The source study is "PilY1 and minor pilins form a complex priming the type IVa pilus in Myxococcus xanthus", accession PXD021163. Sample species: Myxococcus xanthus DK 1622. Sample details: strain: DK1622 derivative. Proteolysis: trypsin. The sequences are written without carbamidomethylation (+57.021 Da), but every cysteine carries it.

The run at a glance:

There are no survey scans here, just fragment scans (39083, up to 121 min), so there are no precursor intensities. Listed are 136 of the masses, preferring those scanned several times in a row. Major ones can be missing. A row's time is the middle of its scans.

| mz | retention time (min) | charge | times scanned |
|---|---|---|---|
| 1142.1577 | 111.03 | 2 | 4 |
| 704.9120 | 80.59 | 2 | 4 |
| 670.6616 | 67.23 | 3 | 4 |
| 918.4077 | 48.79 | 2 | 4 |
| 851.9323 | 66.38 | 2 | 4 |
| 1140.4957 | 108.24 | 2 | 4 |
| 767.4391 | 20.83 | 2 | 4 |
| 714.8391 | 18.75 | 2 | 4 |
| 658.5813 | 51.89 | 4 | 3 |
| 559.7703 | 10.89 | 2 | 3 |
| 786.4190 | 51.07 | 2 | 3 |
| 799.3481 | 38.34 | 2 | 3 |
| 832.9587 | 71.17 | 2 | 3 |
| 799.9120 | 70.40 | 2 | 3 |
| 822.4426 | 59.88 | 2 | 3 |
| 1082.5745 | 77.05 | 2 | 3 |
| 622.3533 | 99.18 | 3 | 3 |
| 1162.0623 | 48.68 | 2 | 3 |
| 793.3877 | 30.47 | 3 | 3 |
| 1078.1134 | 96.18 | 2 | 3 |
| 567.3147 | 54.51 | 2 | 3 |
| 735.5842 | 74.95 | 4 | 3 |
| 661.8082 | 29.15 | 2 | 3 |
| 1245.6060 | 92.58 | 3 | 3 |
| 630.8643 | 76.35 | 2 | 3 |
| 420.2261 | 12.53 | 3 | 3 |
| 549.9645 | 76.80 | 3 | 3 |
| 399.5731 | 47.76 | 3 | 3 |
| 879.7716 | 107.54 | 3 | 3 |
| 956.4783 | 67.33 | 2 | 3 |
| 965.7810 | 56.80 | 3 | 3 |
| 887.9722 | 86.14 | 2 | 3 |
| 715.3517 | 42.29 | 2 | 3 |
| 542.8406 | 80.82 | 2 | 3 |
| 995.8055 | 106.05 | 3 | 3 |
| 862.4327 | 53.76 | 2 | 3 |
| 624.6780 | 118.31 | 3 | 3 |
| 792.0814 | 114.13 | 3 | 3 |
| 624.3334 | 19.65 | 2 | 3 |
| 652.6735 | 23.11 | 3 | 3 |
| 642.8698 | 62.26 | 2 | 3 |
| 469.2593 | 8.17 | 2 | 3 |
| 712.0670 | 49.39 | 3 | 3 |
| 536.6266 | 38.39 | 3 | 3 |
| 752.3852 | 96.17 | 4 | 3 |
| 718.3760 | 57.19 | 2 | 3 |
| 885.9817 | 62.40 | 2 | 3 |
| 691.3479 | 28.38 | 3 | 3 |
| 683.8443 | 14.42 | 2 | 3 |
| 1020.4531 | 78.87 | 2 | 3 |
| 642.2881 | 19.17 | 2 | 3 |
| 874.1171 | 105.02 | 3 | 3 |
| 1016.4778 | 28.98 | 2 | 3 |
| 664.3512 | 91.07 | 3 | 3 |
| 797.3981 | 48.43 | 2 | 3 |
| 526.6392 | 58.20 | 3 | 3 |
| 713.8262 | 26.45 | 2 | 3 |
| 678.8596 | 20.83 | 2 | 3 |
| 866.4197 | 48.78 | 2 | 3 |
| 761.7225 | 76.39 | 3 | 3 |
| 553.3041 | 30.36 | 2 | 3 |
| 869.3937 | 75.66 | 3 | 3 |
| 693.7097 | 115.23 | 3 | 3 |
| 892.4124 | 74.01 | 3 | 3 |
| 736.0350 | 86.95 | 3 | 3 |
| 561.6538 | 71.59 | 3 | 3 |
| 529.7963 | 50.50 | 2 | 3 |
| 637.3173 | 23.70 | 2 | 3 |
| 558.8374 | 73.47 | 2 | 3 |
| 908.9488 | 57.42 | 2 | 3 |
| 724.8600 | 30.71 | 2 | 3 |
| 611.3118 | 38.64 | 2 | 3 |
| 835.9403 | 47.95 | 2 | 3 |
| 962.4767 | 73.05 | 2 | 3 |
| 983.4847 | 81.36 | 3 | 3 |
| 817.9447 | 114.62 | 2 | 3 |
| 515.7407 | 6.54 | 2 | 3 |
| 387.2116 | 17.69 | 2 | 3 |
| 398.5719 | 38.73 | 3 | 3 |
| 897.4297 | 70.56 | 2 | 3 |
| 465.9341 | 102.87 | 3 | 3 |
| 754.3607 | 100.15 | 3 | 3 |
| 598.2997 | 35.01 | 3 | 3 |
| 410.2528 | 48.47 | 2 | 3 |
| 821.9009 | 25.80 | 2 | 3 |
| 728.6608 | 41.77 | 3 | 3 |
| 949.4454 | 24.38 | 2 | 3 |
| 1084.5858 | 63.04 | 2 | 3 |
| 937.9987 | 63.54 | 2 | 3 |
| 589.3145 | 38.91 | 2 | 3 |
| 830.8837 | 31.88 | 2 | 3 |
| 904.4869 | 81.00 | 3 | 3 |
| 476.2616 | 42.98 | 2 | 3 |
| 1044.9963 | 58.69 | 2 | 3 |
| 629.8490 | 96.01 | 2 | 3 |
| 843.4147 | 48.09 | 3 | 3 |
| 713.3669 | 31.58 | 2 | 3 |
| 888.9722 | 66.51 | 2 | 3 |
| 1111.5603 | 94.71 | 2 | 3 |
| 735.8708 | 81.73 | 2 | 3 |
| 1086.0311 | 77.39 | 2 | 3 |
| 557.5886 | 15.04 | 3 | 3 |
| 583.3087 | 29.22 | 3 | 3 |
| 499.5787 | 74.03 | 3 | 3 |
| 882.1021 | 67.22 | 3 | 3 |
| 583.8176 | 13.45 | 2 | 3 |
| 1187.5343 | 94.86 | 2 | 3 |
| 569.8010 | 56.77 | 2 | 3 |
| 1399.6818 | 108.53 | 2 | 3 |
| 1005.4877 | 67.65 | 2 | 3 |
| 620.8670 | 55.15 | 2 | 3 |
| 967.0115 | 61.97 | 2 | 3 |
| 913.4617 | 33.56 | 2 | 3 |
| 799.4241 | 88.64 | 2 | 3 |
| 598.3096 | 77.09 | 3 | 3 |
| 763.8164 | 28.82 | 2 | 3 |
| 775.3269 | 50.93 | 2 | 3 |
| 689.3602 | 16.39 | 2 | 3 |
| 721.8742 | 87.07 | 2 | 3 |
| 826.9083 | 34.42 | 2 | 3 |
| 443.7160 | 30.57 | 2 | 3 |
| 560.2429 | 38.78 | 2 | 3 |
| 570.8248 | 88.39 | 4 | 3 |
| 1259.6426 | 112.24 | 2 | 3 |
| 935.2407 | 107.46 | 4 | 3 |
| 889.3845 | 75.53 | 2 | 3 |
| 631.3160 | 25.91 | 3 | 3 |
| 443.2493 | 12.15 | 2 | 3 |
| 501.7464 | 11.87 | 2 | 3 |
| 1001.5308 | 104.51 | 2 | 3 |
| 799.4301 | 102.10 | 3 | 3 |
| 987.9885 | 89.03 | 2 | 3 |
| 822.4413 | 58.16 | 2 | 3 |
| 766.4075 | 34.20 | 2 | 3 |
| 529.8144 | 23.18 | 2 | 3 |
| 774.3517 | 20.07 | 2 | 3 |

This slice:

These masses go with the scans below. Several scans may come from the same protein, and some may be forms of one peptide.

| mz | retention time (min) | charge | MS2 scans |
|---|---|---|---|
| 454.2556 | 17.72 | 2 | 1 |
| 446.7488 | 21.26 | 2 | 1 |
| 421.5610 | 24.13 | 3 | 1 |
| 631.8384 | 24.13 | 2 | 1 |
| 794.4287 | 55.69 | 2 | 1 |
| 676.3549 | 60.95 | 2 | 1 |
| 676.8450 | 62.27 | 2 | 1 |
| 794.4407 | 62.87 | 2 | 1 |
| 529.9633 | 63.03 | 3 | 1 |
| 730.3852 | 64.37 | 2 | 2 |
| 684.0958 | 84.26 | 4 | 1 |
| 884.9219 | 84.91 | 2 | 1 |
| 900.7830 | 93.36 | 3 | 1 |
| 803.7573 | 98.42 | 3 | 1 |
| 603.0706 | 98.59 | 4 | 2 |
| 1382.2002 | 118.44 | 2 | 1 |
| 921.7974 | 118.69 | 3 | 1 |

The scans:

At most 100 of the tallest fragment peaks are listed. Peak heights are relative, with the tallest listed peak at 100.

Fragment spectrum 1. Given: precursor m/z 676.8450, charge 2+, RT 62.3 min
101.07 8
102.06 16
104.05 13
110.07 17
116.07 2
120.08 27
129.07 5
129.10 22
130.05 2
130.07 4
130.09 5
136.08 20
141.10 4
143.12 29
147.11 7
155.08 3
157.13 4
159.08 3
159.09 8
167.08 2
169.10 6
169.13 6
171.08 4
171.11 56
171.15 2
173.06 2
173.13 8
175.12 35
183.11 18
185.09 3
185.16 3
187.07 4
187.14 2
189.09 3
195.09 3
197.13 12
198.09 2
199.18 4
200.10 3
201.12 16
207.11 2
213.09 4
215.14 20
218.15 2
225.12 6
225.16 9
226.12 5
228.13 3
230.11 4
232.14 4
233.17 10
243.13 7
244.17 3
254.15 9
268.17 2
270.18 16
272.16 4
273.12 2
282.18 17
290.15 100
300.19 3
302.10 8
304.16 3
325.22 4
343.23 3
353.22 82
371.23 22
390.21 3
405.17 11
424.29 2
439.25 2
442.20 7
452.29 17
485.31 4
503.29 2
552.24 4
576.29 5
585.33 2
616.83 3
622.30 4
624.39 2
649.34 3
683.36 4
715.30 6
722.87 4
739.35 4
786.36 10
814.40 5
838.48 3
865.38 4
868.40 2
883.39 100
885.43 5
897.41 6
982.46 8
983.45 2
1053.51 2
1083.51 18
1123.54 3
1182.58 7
Top hit: AVVTVPAYFN[Deamidated]DR
Est. probability: 99%
Close rivals: none close
Protein: Hsp70 family protein (HNV28_31390, A0A4Y6CB48)
Marked peaks: 120.08: imm(F) | 136.08: imm(Y) | 141.10: int(PA-CO) | 143.12: a2 | 169.10: int(PA) | 169.13: int(VP-CO) | 171.11: b2 | 173.13: int(VT-CO) | 175.12: y1 | 183.11: int(VT-H2O) | 197.13: int(VP) | 201.12: int(VT) | 268.17: int(VPA) | 270.18: b3 | 273.12: y2-NH3 | 282.18: int(VVT-H2O) | 290.15: y2 | 300.19: int(VVT) | 343.23: a4 | 353.22: b4-H2O | 371.23: b4 | 405.17: y3 | 442.20: y7 2+ | 452.29: b5-H2O | 552.24: y4 | 865.38: y7-H2O | 883.39: y7 | 982.46: y8 | 1083.51: y9 | 1182.58: y10

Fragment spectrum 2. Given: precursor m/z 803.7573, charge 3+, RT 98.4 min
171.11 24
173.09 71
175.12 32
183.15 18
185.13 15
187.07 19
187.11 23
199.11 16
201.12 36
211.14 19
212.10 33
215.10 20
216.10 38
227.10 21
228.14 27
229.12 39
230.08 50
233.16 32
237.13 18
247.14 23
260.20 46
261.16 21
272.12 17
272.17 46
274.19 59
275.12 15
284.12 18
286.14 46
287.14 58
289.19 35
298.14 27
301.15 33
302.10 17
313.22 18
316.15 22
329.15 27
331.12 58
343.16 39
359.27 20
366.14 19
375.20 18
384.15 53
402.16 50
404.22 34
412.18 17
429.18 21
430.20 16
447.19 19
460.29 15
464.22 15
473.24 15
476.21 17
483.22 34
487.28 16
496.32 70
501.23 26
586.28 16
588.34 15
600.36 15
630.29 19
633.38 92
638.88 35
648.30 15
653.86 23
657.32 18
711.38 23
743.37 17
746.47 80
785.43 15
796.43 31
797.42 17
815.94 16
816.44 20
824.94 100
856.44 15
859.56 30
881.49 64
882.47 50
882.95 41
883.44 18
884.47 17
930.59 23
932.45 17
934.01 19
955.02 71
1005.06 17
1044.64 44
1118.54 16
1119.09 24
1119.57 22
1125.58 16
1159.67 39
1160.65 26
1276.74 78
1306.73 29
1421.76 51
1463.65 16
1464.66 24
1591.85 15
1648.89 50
Top hit: ATGGDVFLGGIDFDNAIIHHVLK
Est. probability: 99%
Close rivals: none close
Protein: Hsp70 family protein (HNV28_31390, A0A4Y6CB48)
Marked peaks: 171.11: int(LG) | 173.09: b2 | 185.13: int(AI) | 187.11: int(DV-CO) | 201.12: int(ID-CO) | 212.10: b3-H2O | 215.10: int(DV) | 216.10: int(TGG) | 228.14: int(LGG) | 229.12: int(ID) | 230.08: int(DN) | 233.16: int(FL-CO) | 237.13: int(HV) | 247.14: int(VF) | 260.20: y2 | 261.16: int(FL) | 272.12: int(GDV) | 275.12: int(HH) | 286.14: int(GID) | 287.14: b4 | 329.15: int(GGDV) | 331.12: int(TGGD) | 343.16: int(GGID) | 359.27: y3 | 375.20: int(FLGG) | 384.15: b5-H2O | 402.16: b5 | 473.24: a6 | 483.22: b6-H2O | 487.28: int(IHHV) | 496.32: y4 | 501.23: b6 | 630.29: b7-H2O | 633.38: y5 | 648.30: b7 | 653.86: y11 2+ | 711.38: y12 2+ | 743.37: b8-H2O | 746.47: y6 | 796.43: y14 2+ | 815.94: y15-H2O 2+ | 816.44: y15-NH3 2+ | 824.94: y15 2+ | 859.56: y7 | 881.49: y16 2+ | 930.59: y8 | 955.02: y17 2+ | 1044.64: y9 | 1119.09: y21 2+ | 1159.67: y10 | 1306.73: y11 | 1421.76: y12 | 1591.85: y14 | 1648.89: y15

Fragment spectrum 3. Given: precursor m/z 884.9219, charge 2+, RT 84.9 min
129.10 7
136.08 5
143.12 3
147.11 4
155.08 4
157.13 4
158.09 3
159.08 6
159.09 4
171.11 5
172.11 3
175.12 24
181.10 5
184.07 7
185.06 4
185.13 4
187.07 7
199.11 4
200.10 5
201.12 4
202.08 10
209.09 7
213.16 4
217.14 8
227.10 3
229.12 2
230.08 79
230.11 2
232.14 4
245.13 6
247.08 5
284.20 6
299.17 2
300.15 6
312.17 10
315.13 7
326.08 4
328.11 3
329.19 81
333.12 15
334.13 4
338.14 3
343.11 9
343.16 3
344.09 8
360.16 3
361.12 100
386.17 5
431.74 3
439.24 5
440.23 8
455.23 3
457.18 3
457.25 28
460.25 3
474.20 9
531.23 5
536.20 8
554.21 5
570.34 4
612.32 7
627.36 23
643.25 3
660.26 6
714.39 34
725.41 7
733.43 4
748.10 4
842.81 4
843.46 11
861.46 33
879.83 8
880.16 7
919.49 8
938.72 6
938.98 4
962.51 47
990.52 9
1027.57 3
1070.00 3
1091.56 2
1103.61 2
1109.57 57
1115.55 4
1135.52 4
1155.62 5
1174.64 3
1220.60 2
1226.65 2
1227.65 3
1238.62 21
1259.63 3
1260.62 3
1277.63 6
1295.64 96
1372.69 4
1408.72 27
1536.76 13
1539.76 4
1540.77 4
Top hit: NDMLGEFTFSGIQPGR
Est. probability: 99%
Close rivals: none close
Protein: Hsp70 family protein (HNV28_31390, A0A4Y6CB48)
Marked peaks: 143.12: int(LG-CO) | 155.08: int(PG) | 158.09: y1-NH3 | 159.08: int(GE-CO) | 171.11: int(LG) | 175.12: y1 | 187.07: int(GE) | 202.08: a2 | 217.14: int(ML-CO) | 230.08: b2 | 232.14: y2 | 245.13: int(ML) | 247.08: int(DM) | 299.17: int(GIQ) | 300.15: int(LGE) | 312.17: y3-NH3 | 329.19: y3 | 333.12: a3 | 343.11: b3-H2O | 344.09: b3-NH3 | 360.16: int(DML) | 361.12: b3 | 439.24: y4-H2O | 440.23: y4-NH3 | 457.25: y4 | 474.20: b4 | 531.23: b5 | 570.34: y5 | 627.36: y6 | 643.25: b6-NH3 | 660.26: b6 | 714.39: y7 | 861.46: y8 | 962.51: y9 | 1091.56: y10-H2O | 1109.57: y10 | 1220.60: y11-H2O | 1238.62: y11 | 1277.63: y12-H2O | 1295.64: y12 | 1408.72: y13 | 1539.76: y14 | 1540.77: y14 iso1

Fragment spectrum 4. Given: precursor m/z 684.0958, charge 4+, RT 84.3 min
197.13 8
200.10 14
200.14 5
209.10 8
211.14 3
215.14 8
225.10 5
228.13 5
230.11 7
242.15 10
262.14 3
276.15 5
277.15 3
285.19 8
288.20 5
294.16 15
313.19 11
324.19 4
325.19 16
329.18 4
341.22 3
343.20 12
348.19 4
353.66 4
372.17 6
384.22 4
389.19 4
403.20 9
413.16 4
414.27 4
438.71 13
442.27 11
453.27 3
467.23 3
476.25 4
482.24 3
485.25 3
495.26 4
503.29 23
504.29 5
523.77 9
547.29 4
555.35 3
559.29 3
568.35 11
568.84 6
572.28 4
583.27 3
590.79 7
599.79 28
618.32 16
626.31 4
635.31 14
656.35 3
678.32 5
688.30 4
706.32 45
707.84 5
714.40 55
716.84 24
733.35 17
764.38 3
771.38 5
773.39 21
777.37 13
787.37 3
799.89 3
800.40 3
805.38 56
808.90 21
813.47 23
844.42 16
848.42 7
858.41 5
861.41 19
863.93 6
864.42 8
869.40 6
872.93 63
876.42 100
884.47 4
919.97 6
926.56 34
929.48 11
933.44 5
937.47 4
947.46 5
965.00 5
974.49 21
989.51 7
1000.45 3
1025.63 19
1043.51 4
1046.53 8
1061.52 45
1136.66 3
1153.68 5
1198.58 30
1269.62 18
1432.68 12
Top hit: GVHPDEAVAIGAALYAHSLQDDTNLR
Est. probability: 99%
Close rivals: none close
Protein: Hsp70 family protein (HNV28_31390, A0A4Y6CB48)
Marked peaks: 200.10: int(GAA) | 200.14: int(NL-CO) | 209.10: int(AH) | 225.10: int(HS) | 228.13: int(NL) | 242.15: int(LQ) | 276.15: b3-H2O | 277.15: int(LY) | 288.20: y2 | 294.16: b3 | 313.19: int(AIGA) | 329.18: int(SLQ) | 341.22: int(VAIG) | 348.19: int(ALY) | 353.66: b7 2+ | 372.17: int(YAH) | 403.20: b8 2+ | 413.16: int(PDEA) | 438.71: b9 2+ | 485.25: int(LYAH) | 495.26: b10 2+ | 503.29: y4 | 523.77: b11 2+ | 559.29: b12 2+ | 583.27: int(PDEAVA) | 590.79: y10-H2O 2+ | 599.79: y10 2+ | 618.32: y5 | 626.31: y11-H2O 2+ | 678.32: a7 | 688.30: b7-H2O | 706.32: b7 | 707.84: y12-H2O 2+ | 716.84: y12 2+ | 733.35: y6 | 764.38: y13-H2O 2+ | 773.39: y13 2+ | 787.37: b8-H2O | 800.40: y14-NH3 2+ | 805.38: b8 | 808.90: y14 2+ | 844.42: y15 2+ | 848.42: a9 | 858.41: b9-H2O | 861.41: y7 | 863.93: y16-H2O 2+ | 864.42: y16-NH3 2+ | 872.93: y16 2+ | 876.42: b9 | 929.48: y17 2+ | 965.00: y18 2+ | 974.49: y8 | 989.51: b10 | 1043.51: y9-H2O | 1046.53: b11 | 1061.52: y9 | 1198.58: y10 | 1269.62: y11 | 1432.68: y12

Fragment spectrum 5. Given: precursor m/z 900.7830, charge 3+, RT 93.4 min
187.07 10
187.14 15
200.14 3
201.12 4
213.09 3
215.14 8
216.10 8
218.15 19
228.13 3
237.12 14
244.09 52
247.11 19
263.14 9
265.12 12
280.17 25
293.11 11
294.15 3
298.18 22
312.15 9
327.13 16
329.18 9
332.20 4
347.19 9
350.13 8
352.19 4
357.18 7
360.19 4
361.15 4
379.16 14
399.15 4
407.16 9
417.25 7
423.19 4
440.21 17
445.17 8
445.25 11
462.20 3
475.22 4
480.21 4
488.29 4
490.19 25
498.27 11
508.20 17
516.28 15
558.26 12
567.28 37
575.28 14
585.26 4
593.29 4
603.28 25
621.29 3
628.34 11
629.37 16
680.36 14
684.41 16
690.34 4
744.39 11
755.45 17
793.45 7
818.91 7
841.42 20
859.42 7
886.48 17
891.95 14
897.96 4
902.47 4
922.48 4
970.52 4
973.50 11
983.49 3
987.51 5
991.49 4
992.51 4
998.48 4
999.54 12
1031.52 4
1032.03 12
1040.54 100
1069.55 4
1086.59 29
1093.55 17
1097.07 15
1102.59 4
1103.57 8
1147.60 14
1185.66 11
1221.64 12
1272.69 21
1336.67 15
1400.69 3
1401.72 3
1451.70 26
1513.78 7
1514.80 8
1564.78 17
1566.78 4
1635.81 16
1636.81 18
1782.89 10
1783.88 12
Top hit: GGEYTIPSIFAIDDKGNELIGYEAK
Est. probability: 99%
Close rivals: none close
Protein: Hsp70 family protein (HNV28_31390, A0A4Y6CB48)
Marked peaks: 187.07: int(GE) | 187.14: int(TI-CO) | 200.14: y2-H2O | 201.12: y2-NH3 | 215.14: int(TI) | 216.10: a3 | 218.15: y2 | 237.12: int(YT-CO) | 244.09: b3 | 247.11: int(YT-H2O) | 265.12: int(YT) | 280.17: int(IPS-H2O) | 293.11: int(EY) | 298.18: int(IPS) | 329.18: y3-H2O | 332.20: int(IFA) | 347.19: y3 | 350.13: int(GEY) | 357.18: int(NEL) | 379.16: a4 | 407.16: b4 | 445.25: int(PSIF) | 480.21: a5 | 490.19: b5-H2O | 508.20: b5 | 516.28: int(PSIFA) | 567.28: y5 | 593.29: a6 | 603.28: b6-H2O | 621.29: b6 | 680.36: y6 | 793.45: y7 | 891.95: y16 2+ | 922.48: y8 | 983.49: y18-NH3 2+ | 1031.52: y19-H2O 2+ | 1040.54: y19 2+ | 1093.55: y10 | 1097.07: y20 2+ | 1147.60: y21 2+ | 1221.64: y11 | 1336.67: y12 | 1451.70: y13 | 1564.78: y14 | 1635.81: y15 | 1636.81: y15 iso1 | 1782.89: y16 | 1783.88: y16 iso1

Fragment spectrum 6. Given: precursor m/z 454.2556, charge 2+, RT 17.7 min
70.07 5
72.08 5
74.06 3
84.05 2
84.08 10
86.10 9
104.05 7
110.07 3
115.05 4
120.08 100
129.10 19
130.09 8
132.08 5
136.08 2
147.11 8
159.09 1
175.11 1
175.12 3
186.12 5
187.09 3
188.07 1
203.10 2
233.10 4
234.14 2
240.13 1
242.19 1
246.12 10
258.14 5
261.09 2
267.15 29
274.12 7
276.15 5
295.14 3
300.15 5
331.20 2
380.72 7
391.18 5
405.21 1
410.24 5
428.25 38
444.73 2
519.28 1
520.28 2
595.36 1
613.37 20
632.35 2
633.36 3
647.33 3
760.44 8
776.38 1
Top hit: FFGKPPSK
Est. probability: 99%
Close rivals: none close
Protein: Hsp70 family protein (HNV28_31390, A0A4Y6CB48)
Marked peaks: 70.07: imm(P) | 84.08: imm(K-NH3) | 120.08: imm(F) | 129.10: y1-H2O | 130.09: y1-NH3 | 147.11: y1 | 186.12: int(GK) | 234.14: y2 | 267.15: a2 | 295.14: b2 | 331.20: y3 | 380.72: y7 2+ | 410.24: y4-H2O | 428.25: y4 | 595.36: y6-H2O | 613.37: y6 | 760.44: y7

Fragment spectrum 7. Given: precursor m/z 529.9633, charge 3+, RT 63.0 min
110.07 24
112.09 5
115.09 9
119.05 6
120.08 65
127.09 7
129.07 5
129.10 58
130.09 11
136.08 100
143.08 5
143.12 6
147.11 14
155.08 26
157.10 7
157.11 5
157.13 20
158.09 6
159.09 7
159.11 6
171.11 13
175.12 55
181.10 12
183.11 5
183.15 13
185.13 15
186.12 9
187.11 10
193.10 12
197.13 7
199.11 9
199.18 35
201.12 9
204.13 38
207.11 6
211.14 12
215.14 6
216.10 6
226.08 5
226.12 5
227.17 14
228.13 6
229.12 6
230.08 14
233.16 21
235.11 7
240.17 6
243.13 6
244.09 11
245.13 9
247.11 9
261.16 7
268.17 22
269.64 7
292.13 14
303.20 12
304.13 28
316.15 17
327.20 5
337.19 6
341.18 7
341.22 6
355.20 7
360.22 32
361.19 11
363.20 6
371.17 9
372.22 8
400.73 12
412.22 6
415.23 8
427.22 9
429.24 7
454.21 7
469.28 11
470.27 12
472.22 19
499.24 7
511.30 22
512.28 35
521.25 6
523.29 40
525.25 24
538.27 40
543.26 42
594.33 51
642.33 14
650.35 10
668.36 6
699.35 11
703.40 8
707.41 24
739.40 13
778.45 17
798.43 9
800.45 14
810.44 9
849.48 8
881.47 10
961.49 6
Top hit: IINEPTAAALAYGVGK
Est. probability: 99%
Close rivals: none close
Protein: Hsp70 family protein (HNV28_31390, A0A4Y6CB48)
Marked peaks: 129.10: y1-H2O | 130.09: y1-NH3 | 136.08: imm(Y) | 147.11: y1 | 186.12: y2-H2O | 187.11: y2-NH3 | 199.18: a2 | 204.13: y2 | 227.17: b2 | 292.13: int(AYG) | 303.20: y3 | 327.20: int(AAAL) | 341.18: int(PTAA) | 341.22: b3 | 360.22: y4 | 412.22: int(PTAAA) | 470.27: b4 | 523.29: y5 | 594.33: y6 | 650.35: b6-H2O | 668.36: b6 | 707.41: y7 | 739.40: b7 | 778.45: y8 | 810.44: b8 | 849.48: y9 | 881.47: b9

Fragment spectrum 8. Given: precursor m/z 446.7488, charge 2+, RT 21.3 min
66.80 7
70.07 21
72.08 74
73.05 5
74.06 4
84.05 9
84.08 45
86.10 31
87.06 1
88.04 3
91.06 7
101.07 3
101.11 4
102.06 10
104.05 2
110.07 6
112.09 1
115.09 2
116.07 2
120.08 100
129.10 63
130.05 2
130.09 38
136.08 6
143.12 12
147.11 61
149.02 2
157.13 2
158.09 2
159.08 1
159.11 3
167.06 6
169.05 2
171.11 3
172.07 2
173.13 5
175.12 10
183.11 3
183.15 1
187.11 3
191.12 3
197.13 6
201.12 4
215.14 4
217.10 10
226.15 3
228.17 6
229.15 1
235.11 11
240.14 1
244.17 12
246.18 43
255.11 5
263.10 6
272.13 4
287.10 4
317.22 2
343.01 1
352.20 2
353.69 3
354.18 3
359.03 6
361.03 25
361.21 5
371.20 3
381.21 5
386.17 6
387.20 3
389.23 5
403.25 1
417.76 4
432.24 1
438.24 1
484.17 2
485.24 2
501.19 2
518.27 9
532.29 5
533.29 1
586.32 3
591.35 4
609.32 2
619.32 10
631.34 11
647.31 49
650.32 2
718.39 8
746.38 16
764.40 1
Top hit: DRVFEVK
Est. probability: 99%
Close rivals: none close
Protein: Hsp70 family protein (HNV28_31390, A0A4Y6CB48)
Marked peaks: 72.08: imm(V) | 84.05: imm(E-H2O) | 84.08: imm(K-NH3) | 88.04: a1 | 101.11: imm(K) | 102.06: imm(E) | 112.09: imm(R-NH3) | 120.08: imm(F) | 129.10: y1-H2O | 130.09: y1-NH3 | 147.11: y1 | 228.17: y2-H2O | 229.15: y2-NH3 | 246.18: y2 | 255.11: b2-NH3 | 272.13: b2 | 354.18: b3-NH3 | 371.20: b3 | 389.23: y6 2+ | 403.25: int(RVF) | 438.24: p-NH3 2+ | 518.27: b4 | 532.29: int(RVFE) | 619.32: a5 | 647.31: b5 | 718.39: a6 | 746.38: b6

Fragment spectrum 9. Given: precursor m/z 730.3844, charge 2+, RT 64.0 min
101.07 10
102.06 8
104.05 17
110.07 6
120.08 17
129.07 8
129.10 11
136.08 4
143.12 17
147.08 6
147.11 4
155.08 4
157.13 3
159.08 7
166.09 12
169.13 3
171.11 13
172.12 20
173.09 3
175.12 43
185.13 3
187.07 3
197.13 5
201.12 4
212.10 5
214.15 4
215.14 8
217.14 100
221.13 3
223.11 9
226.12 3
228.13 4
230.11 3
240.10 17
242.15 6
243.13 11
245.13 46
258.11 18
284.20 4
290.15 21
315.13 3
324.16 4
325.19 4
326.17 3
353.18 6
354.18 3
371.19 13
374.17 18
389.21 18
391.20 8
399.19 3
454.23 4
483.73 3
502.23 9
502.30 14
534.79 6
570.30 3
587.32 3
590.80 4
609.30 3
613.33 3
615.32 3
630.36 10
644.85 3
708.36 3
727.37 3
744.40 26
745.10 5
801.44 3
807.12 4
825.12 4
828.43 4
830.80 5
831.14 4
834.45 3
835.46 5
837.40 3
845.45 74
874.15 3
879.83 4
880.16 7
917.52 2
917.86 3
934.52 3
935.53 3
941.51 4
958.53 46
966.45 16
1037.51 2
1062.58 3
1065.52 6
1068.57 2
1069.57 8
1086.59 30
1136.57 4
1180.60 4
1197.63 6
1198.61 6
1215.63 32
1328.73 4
Top hit: MLEQLTNQLVDR
Est. probability: 99%
Close rivals: none close
Protein: Hsp70 family protein (HNV28_31390, A0A4Y6CB48)
Marked peaks: 101.07: imm(Q) | 102.06: imm(E) | 104.05: imm(M) | 175.12: y1 | 197.13: int(LT-H2O) | 214.15: int(QL-CO) | 215.14: int(LT) | 217.14: a2 | 230.11: int(EQ-CO) | 240.10: int(EQ-H2O) | 242.15: int(QL) | 243.13: int(LE) | 245.13: b2 | 258.11: int(EQ) | 290.15: y2 | 353.18: int(LEQ-H2O) | 371.19: int(LEQ) | 374.17: b3 | 389.21: y3 | 502.23: b4 | 502.30: y4 | 534.79: y9-H2O 2+ | 587.32: a5 | 613.33: y5-NH3 | 615.32: b5 | 630.36: y5 | 727.37: y6-NH3 | 744.40: y6 | 828.43: y7-NH3 | 845.45: y7 | 941.51: y8-NH3 | 958.53: y8 | 1069.57: y9-NH3 | 1086.59: y9 | 1197.63: y10-H2O | 1198.61: y10-NH3 | 1215.63: y10 | 1328.73: y11

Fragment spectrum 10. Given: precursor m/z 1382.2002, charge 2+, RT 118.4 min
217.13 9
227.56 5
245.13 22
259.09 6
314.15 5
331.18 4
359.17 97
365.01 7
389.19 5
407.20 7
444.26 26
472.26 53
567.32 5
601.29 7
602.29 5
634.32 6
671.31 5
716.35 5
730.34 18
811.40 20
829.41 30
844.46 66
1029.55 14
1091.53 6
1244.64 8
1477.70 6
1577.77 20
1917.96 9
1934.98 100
Top hit: EEVPFNIPFITMTSQGQPLNIEMK
Est. probability: 90%
Close rivals: none close
Protein: Hsp70 family protein (HNV28_31390, A0A4Y6CB48)
Marked peaks: 217.13: int(PF-CO) | 245.13: int(PF) | 259.09: b2 | 314.15: int(QGQ) | 359.17: int(PFN) | 389.19: y3-H2O | 407.20: y3 | 472.26: int(PFNI) | 602.29: b5 | 634.32: y5 | 730.34: y13-NH3 2+ | 811.40: b7-H2O | 829.41: b7 | 844.46: y7 | 1029.55: y9 | 1244.64: y11 | 1577.77: y14 | 1917.96: y17-NH3 | 1934.98: y17

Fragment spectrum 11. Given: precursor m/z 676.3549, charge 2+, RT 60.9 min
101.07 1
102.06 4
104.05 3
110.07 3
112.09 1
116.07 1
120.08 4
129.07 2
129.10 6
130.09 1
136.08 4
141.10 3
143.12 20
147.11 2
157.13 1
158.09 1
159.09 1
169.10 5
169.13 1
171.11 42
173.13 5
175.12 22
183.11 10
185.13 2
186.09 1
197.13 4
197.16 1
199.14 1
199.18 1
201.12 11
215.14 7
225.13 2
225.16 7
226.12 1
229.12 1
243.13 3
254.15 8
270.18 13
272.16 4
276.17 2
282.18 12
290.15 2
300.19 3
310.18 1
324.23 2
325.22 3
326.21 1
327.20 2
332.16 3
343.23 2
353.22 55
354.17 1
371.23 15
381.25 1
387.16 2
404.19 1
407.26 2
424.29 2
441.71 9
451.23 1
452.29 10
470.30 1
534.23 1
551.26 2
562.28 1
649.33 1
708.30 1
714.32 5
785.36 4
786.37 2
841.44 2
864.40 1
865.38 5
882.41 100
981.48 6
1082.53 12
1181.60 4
Compared with scan 1, the neutral mass is about 0.98 Da lighter. Recurring here: that scan's b2, b3, b4, y1 and y2. Moved by the same mass, divided by the ion's charge: that scan's y3 to 404.19, y4 to 551.26, y7 to 882.41, y7 2+ to 441.71, y8 to 981.48.
Top hit: AVVTVPAYFNDR
Est. probability: 99%
Close rivals: none close
Protein: Hsp70 family protein (HNV28_31390, A0A4Y6CB48)
Marked peaks: 112.09: imm(R-NH3) | 120.08: imm(F) | 136.08: imm(Y) | 141.10: int(PA-CO) | 143.12: a2 | 158.09: y1-NH3 | 169.10: int(PA) | 169.13: int(VP-CO) | 171.11: b2 | 173.13: int(VT-CO) | 175.12: y1 | 183.11: int(VT-H2O) | 197.13: int(VP) | 199.14: int(VV) | 201.12: int(VT) | 270.18: b3 | 282.18: int(VVT-H2O) | 290.15: y2 | 300.19: int(VVT) | 332.16: int(PAY) | 343.23: a4 | 353.22: b4-H2O | 371.23: b4 | 387.16: y3-NH3 | 404.19: y3 | 441.71: y7 2+ | 452.29: b5-H2O | 470.30: b5 | 534.23: y4-NH3 | 551.26: y4 | 708.30: int(PAYFND) | 714.32: y5 | 785.36: y6 | 864.40: y7-H2O | 865.38: y7-NH3 | 882.41: y7 | 981.48: y8 | 1082.53: y9 | 1181.60: y10

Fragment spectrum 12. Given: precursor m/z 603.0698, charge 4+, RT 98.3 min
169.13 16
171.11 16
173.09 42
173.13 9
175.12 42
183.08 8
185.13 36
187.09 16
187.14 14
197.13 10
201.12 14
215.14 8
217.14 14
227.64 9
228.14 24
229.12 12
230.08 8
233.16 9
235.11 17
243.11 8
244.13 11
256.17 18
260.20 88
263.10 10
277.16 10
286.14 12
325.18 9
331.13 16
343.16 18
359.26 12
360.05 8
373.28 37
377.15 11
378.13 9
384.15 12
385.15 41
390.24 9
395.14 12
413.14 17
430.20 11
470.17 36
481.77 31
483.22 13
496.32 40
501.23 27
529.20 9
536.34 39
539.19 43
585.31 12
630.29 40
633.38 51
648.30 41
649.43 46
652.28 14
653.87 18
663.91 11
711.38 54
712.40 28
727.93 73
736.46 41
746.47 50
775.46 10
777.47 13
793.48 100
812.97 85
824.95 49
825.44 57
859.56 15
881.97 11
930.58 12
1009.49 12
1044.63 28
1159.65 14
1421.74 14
Same neutral mass as scan 2, at another charge and at about the same time. The peaks in common include that scan's y7, y8, y9, y10, y11 2+, y12, y12 2+ and y15 2+.
Top hit: ATGGDVFLGGIDFDNAIIHHVLK
Est. probability: 99%
Close rivals: none close
Protein: Hsp70 family protein (HNV28_31390, A0A4Y6CB48)
Marked peaks: 173.09: b2 | 228.14: int(LGG) | 230.08: int(GGD) | 260.20: y2 | 286.14: int(GID) | 331.13: int(TGGD) | 343.16: int(GGID) | 359.26: y3 | 377.15: int(FDN) | 378.13: int(DFD) | 384.15: b5-H2O | 483.22: b6-H2O | 496.32: y4 | 501.23: b6 | 585.31: y22 4+ | 630.29: b7-H2O | 633.38: y5 | 648.30: b7 | 653.87: y11 2+ | 711.38: y12 2+ | 746.47: y6 | 824.95: y15 2+ | 859.56: y7 | 930.58: y8 | 1044.63: y9 | 1159.65: y10 | 1421.74: y12

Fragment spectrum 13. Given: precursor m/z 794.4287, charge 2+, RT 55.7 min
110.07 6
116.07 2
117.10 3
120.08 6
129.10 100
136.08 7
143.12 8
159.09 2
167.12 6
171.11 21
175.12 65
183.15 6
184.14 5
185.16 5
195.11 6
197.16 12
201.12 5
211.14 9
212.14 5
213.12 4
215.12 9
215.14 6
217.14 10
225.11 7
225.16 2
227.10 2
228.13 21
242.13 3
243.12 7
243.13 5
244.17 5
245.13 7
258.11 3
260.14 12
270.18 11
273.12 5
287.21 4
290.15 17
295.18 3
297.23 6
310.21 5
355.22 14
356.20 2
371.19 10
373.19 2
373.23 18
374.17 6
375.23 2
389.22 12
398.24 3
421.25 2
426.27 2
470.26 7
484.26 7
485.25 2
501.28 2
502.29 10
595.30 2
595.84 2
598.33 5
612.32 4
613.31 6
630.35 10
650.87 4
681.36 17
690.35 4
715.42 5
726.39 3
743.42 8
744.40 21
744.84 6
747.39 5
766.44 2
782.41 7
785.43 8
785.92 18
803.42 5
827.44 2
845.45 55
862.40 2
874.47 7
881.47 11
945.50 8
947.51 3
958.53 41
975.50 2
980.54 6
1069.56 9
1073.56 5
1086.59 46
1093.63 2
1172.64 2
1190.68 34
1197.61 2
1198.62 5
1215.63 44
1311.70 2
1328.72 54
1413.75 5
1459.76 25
Compared with scan 9, this peptide measures about 128.09 Da heavier. Recurring here: scan 9's y3, y5, y6, y7, y8, y9, y10 and y11. Shifted by that mass: that scan's b2 to 373.23 (b3 here), b5 to 743.42 (b6 here).
Top hit: KMLEQLTNQLVDR
Est. probability: 99%
Close rivals: none close
Protein: Hsp70 family protein (HNV28_31390, A0A4Y6CB48)
Marked peaks: 175.12: y1 | 215.14: int(LT) | 217.14: int(ML-CO) | 242.13: b2-H2O | 243.12: b2-NH3 | 243.13: int(LE) | 245.13: int(ML) | 258.11: int(EQ) | 260.14: b2 | 273.12: y2-NH3 | 290.15: y2 | 355.22: b3-H2O | 356.20: b3-NH3 | 373.23: b3 | 374.17: int(MLE) | 389.22: y3 | 484.26: b4-H2O | 612.32: b5-H2O | 613.31: b5-NH3 | 630.35: y5 | 715.42: a6 | 726.39: b6-NH3 | 743.42: b6 | 744.40: y6 | 785.43: p-H2O 2+ | 785.92: p-NH3 2+ | 827.44: b7-NH3 | 845.45: y7 | 958.53: y8 | 1069.56: y9-NH3 | 1086.59: y9 | 1197.61: y10-H2O | 1215.63: y10 | 1311.70: y11-NH3 | 1328.72: y11 | 1413.75: b12 | 1459.76: y12
Likely co-fragmented peptide: AVVQPLVVTPNPEPK [z=2] - 171.11: b2 | 244.17: y2 | 270.18: b3 | 398.24: b4 | 470.26: y4 | 681.36: y6 | 782.41: y7 | 881.47: y8 | 980.54: y9 | 1190.68: y11

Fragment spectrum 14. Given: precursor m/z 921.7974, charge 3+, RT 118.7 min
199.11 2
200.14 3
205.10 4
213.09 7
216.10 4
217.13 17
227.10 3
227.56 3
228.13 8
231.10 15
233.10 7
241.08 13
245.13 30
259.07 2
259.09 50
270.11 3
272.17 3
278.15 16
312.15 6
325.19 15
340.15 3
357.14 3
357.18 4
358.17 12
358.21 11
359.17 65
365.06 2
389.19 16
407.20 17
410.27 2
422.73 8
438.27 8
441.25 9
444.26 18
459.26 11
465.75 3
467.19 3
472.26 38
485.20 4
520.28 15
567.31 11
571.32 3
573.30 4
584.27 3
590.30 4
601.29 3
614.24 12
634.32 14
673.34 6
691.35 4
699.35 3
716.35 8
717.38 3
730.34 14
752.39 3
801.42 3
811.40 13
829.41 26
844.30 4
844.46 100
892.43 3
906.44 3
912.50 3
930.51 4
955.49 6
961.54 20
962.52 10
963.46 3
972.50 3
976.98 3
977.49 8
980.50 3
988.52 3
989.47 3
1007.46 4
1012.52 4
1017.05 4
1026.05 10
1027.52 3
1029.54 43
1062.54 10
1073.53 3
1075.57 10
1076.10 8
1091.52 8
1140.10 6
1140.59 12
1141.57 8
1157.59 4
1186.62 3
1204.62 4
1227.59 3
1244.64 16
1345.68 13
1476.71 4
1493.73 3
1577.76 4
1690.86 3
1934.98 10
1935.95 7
The same neutral mass as scan 10, in a different charge state and at about the same time. Shared peaks include that scan's b7, y3, y5, y7, y9, y11, y14 and y17.
Top hit: EEVPFNIPFITMTSQGQPLNIEMK
Est. probability: 99%
Close rivals: none close
Protein: Hsp70 family protein (HNV28_31390, A0A4Y6CB48)
Marked peaks: 200.14: int(NI-CO) | 205.10: int(TM-CO) | 216.10: int(SQ) | 217.13: int(PF-CO) | 228.13: int(NI) | 231.10: a2 | 233.10: int(TM) | 241.08: b2-H2O | 245.13: int(PF) | 259.09: b2 | 278.15: y2 | 325.19: int(NIP) | 340.15: b3-H2O | 357.18: int(NIE) | 358.17: b3 | 358.21: int(IPF) | 359.17: int(PFN) | 389.19: y3-H2O | 407.20: y3 | 422.73: y7 2+ | 438.27: int(PLNI) | 459.26: int(PFIT) | 472.26: int(PFNI) | 520.28: y4 | 567.31: int(PLNIE) | 584.27: b5-H2O | 590.30: int(PFITM) | 634.32: y5 | 673.34: y12 2+ | 691.35: int(PFITMT) | 730.34: y13-NH3 2+ | 801.42: a7 | 811.40: b7-H2O | 829.41: b7 | 844.46: y7 | 955.49: y8-NH3 | 972.50: y8 | 1012.52: y9-NH3 | 1029.54: y9 | 1073.53: b9 | 1140.59: y10-NH3 | 1157.59: y10 | 1186.62: b10 | 1227.59: y11-NH3 | 1244.64: y11 | 1345.68: y12 | 1476.71: y13 | 1577.76: y14 | 1690.86: y15 | 1934.98: y17

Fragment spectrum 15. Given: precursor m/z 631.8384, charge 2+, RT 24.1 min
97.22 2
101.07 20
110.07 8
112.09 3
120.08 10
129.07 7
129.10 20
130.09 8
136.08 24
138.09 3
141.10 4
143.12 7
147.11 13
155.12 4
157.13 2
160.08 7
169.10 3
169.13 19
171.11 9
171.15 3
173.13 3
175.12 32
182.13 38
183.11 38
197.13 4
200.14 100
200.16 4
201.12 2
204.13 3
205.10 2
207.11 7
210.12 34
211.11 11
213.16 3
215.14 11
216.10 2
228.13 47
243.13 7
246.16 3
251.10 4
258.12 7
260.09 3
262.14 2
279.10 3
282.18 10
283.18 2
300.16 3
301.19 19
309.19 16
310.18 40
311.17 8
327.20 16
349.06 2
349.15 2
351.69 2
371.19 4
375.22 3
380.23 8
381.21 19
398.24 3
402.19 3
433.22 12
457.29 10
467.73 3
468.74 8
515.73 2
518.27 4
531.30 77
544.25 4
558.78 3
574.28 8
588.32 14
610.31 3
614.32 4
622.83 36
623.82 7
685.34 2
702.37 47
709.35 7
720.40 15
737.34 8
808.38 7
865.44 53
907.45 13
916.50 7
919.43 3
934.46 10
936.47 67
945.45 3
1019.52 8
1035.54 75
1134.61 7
Top hit: QVVAYNMRPGK
Est. probability: 99%
Close rivals: none close
Protein: Hsp70 family protein (HNV28_31390, A0A4Y6CB48)
Marked peaks: 101.07: a1 | 112.09: imm(R-NH3) | 129.10: y1-H2O | 130.09: y1-NH3 | 136.08: imm(Y) | 143.12: int(VA-CO) | 147.11: y1 | 171.11: int(VA) | 200.14: a2 | 204.13: y2 | 210.12: b2-H2O | 211.11: b2-NH3 | 228.13: b2 | 283.18: y3-H2O | 301.19: y3 | 309.19: b3-H2O | 310.18: b3-NH3 | 327.20: b3 | 349.15: int(AYN) | 351.69: y6 2+ | 380.23: b4-H2O | 381.21: b4-NH3 | 398.24: b4 | 402.19: int(NMR) | 433.22: y7 2+ | 457.29: y4 | 468.74: y8 2+ | 518.27: y9 2+ | 558.78: b10 2+ | 588.32: y5 | 622.83: p-H2O 2+ | 685.34: y6-NH3 | 702.37: y6 | 865.44: y7 | 919.43: y8-NH3 | 936.47: y8 | 945.45: b8-NH3 | 1035.54: y9 | 1134.61: y10

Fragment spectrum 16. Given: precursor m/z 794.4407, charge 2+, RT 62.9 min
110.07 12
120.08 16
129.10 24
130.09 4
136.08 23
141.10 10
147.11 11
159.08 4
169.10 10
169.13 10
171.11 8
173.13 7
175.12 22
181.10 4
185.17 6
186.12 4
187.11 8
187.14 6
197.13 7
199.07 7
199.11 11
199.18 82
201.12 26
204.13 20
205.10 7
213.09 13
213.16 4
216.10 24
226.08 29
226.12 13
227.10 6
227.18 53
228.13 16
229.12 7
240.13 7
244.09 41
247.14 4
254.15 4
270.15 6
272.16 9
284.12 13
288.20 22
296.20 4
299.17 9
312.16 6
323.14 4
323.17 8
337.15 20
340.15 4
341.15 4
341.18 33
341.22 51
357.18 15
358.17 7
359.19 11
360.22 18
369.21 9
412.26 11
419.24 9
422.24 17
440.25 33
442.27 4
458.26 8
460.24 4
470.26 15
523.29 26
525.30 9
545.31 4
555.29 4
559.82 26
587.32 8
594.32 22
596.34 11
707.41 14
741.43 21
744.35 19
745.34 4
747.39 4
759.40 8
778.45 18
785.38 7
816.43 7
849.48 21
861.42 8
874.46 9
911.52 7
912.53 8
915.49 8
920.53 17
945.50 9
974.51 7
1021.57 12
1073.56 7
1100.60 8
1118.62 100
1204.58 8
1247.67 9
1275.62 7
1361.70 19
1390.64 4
Same neutral mass as scan 7, at another charge and at about the same time. Shared peaks include that scan's y1, y2, y4, y5, y6, y7, y8 and y9.
Top hit: IINEPTAAALAYGVGK
Est. probability: 99%
Close rivals: none close
Protein: Hsp70 family protein (HNV28_31390, A0A4Y6CB48)
Marked peaks: 129.10: y1-H2O | 130.09: y1-NH3 | 136.08: imm(Y) | 147.11: y1 | 171.11: int(PT-CO) | 181.10: int(PT-H2O) | 186.12: y2-H2O | 187.11: y2-NH3 | 199.11: int(PT) | 199.18: a2 | 204.13: y2 | 216.10: int(NE-CO) | 226.08: int(NE-H2O) | 227.10: int(EP) | 227.18: b2 | 228.13: int(IN) | 244.09: int(NE) | 270.15: int(PTA) | 323.14: int(NEP-H2O) | 341.15: int(NEP) | 341.18: int(PTAA) | 341.22: b3 | 357.18: int(INE) | 360.22: y4 | 442.27: a4 | 470.26: b4 | 523.29: y5 | 525.30: int(PTAAAL) | 559.82: y12 2+ | 594.32: y6 | 707.41: y7 | 778.45: y8 | 849.48: y9 | 920.53: y10 | 1021.57: y11 | 1118.62: y12 | 1247.67: y13 | 1361.70: y14
Likely co-fragmented peptide: VPDANDLNAMGEALR [z=2] - 175.12: y1 | 197.13: b2 | 288.20: y2 | 312.16: b3 | 545.31: y5 | 747.39: y7 | 861.42: y8 | 974.51: y9

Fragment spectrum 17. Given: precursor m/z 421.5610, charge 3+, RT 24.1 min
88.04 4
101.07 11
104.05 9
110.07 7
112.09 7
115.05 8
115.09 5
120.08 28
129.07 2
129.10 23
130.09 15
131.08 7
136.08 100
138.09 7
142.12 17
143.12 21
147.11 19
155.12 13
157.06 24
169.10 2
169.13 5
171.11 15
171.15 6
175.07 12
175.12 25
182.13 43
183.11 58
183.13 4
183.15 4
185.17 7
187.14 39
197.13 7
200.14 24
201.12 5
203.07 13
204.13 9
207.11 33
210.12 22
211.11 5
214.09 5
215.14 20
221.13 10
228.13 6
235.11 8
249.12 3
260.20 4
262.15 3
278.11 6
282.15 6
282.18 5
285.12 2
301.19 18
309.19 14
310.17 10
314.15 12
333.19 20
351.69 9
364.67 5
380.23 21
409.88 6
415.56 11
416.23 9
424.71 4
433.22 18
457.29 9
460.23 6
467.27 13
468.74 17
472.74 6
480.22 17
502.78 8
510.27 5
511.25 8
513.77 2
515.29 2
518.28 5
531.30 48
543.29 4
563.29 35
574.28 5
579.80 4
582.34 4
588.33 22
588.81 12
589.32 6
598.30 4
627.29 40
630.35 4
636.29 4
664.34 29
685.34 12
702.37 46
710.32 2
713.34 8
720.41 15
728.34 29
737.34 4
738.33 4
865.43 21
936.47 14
Same neutral mass as scan 15, at another charge and at about the same time. Shared peaks include that scan's y5, y6, y6 2+, y7, y7 2+, y8, y8 2+ and y9 2+.
Top hit: QVVAYNMRPGK
Est. probability: 99%
Close rivals: none close
Protein: Hsp70 family protein (HNV28_31390, A0A4Y6CB48)
Marked peaks: 101.07: a1 | 104.05: imm(M) | 112.09: imm(R-NH3) | 129.10: y1-H2O | 130.09: y1-NH3 | 136.08: imm(Y) | 147.11: y1 | 200.14: a2 | 204.13: y2 | 210.12: b2-H2O | 211.11: b2-NH3 | 228.13: b2 | 301.19: y3 | 309.19: b3-H2O | 310.17: b3-NH3 | 351.69: y6 2+ | 380.23: b4-H2O | 415.56: p-H2O 3+ | 424.71: y7-NH3 2+ | 433.22: y7 2+ | 457.29: y4 | 460.23: y8-NH3 2+ | 468.74: y8 2+ | 472.74: b8-H2O 2+ | 518.28: y9 2+ | 543.29: b5-H2O | 588.33: y5 | 685.34: y6-NH3 | 702.37: y6 | 865.43: y7 | 936.47: y8

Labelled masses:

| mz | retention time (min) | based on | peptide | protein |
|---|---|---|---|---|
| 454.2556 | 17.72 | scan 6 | FFGKPPSK | Hsp70 family protein (A0A4Y6CB48) |
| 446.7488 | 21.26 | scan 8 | DRVFEVK | Hsp70 family protein (A0A4Y6CB48) |
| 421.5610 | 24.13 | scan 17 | QVVAYNMRPGK | Hsp70 family protein (A0A4Y6CB48) |
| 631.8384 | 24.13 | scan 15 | QVVAYNMRPGK | Hsp70 family protein (A0A4Y6CB48) |
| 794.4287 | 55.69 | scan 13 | KMLEQLTNQLVDR | Hsp70 family protein (A0A4Y6CB48) |
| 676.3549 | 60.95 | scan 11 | AVVTVPAYFNDR | Hsp70 family protein (A0A4Y6CB48) |
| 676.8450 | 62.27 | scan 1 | AVVTVPAYFN[Deamidated]DR | Hsp70 family protein (A0A4Y6CB48) |
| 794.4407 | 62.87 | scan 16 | IINEPTAAALAYGVGK | Hsp70 family protein (A0A4Y6CB48) |
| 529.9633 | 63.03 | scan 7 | IINEPTAAALAYGVGK | Hsp70 family protein (A0A4Y6CB48) |
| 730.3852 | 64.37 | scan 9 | MLEQLTNQLVDR | Hsp70 family protein (A0A4Y6CB48) |
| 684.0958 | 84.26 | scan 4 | GVHPDEAVAIGAALYAHSLQDDTNLR | Hsp70 family protein (A0A4Y6CB48) |
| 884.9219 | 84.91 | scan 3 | NDMLGEFTFSGIQPGR | Hsp70 family protein (A0A4Y6CB48) |
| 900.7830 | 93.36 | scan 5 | GGEYTIPSIFAIDDKGNELIGYEAK | Hsp70 family protein (A0A4Y6CB48) |
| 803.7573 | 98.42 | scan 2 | ATGGDVFLGGIDFDNAIIHHVLK | Hsp70 family protein (A0A4Y6CB48) |
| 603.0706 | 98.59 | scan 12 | ATGGDVFLGGIDFDNAIIHHVLK | Hsp70 family protein (A0A4Y6CB48) |
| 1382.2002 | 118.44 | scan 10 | EEVPFNIPFITMTSQGQPLNIEMK | Hsp70 family protein (A0A4Y6CB48) |
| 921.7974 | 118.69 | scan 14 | EEVPFNIPFITMTSQGQPLNIEMK | Hsp70 family protein (A0A4Y6CB48) |

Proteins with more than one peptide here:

- Scans 1, 2, 3, 4, 5, 6, 7, 8, 9, 10, 11, 12, 13, 14, 15, 16 and 17: 12 peptides of Hsp70 family protein (HNV28_31390, A0A4Y6CB48). These scans cover residues 34-58, 90-100, 141-152, 171-186, 211-240, 275-298, 302-314, 355-388 and 451-466 of its 506 residues.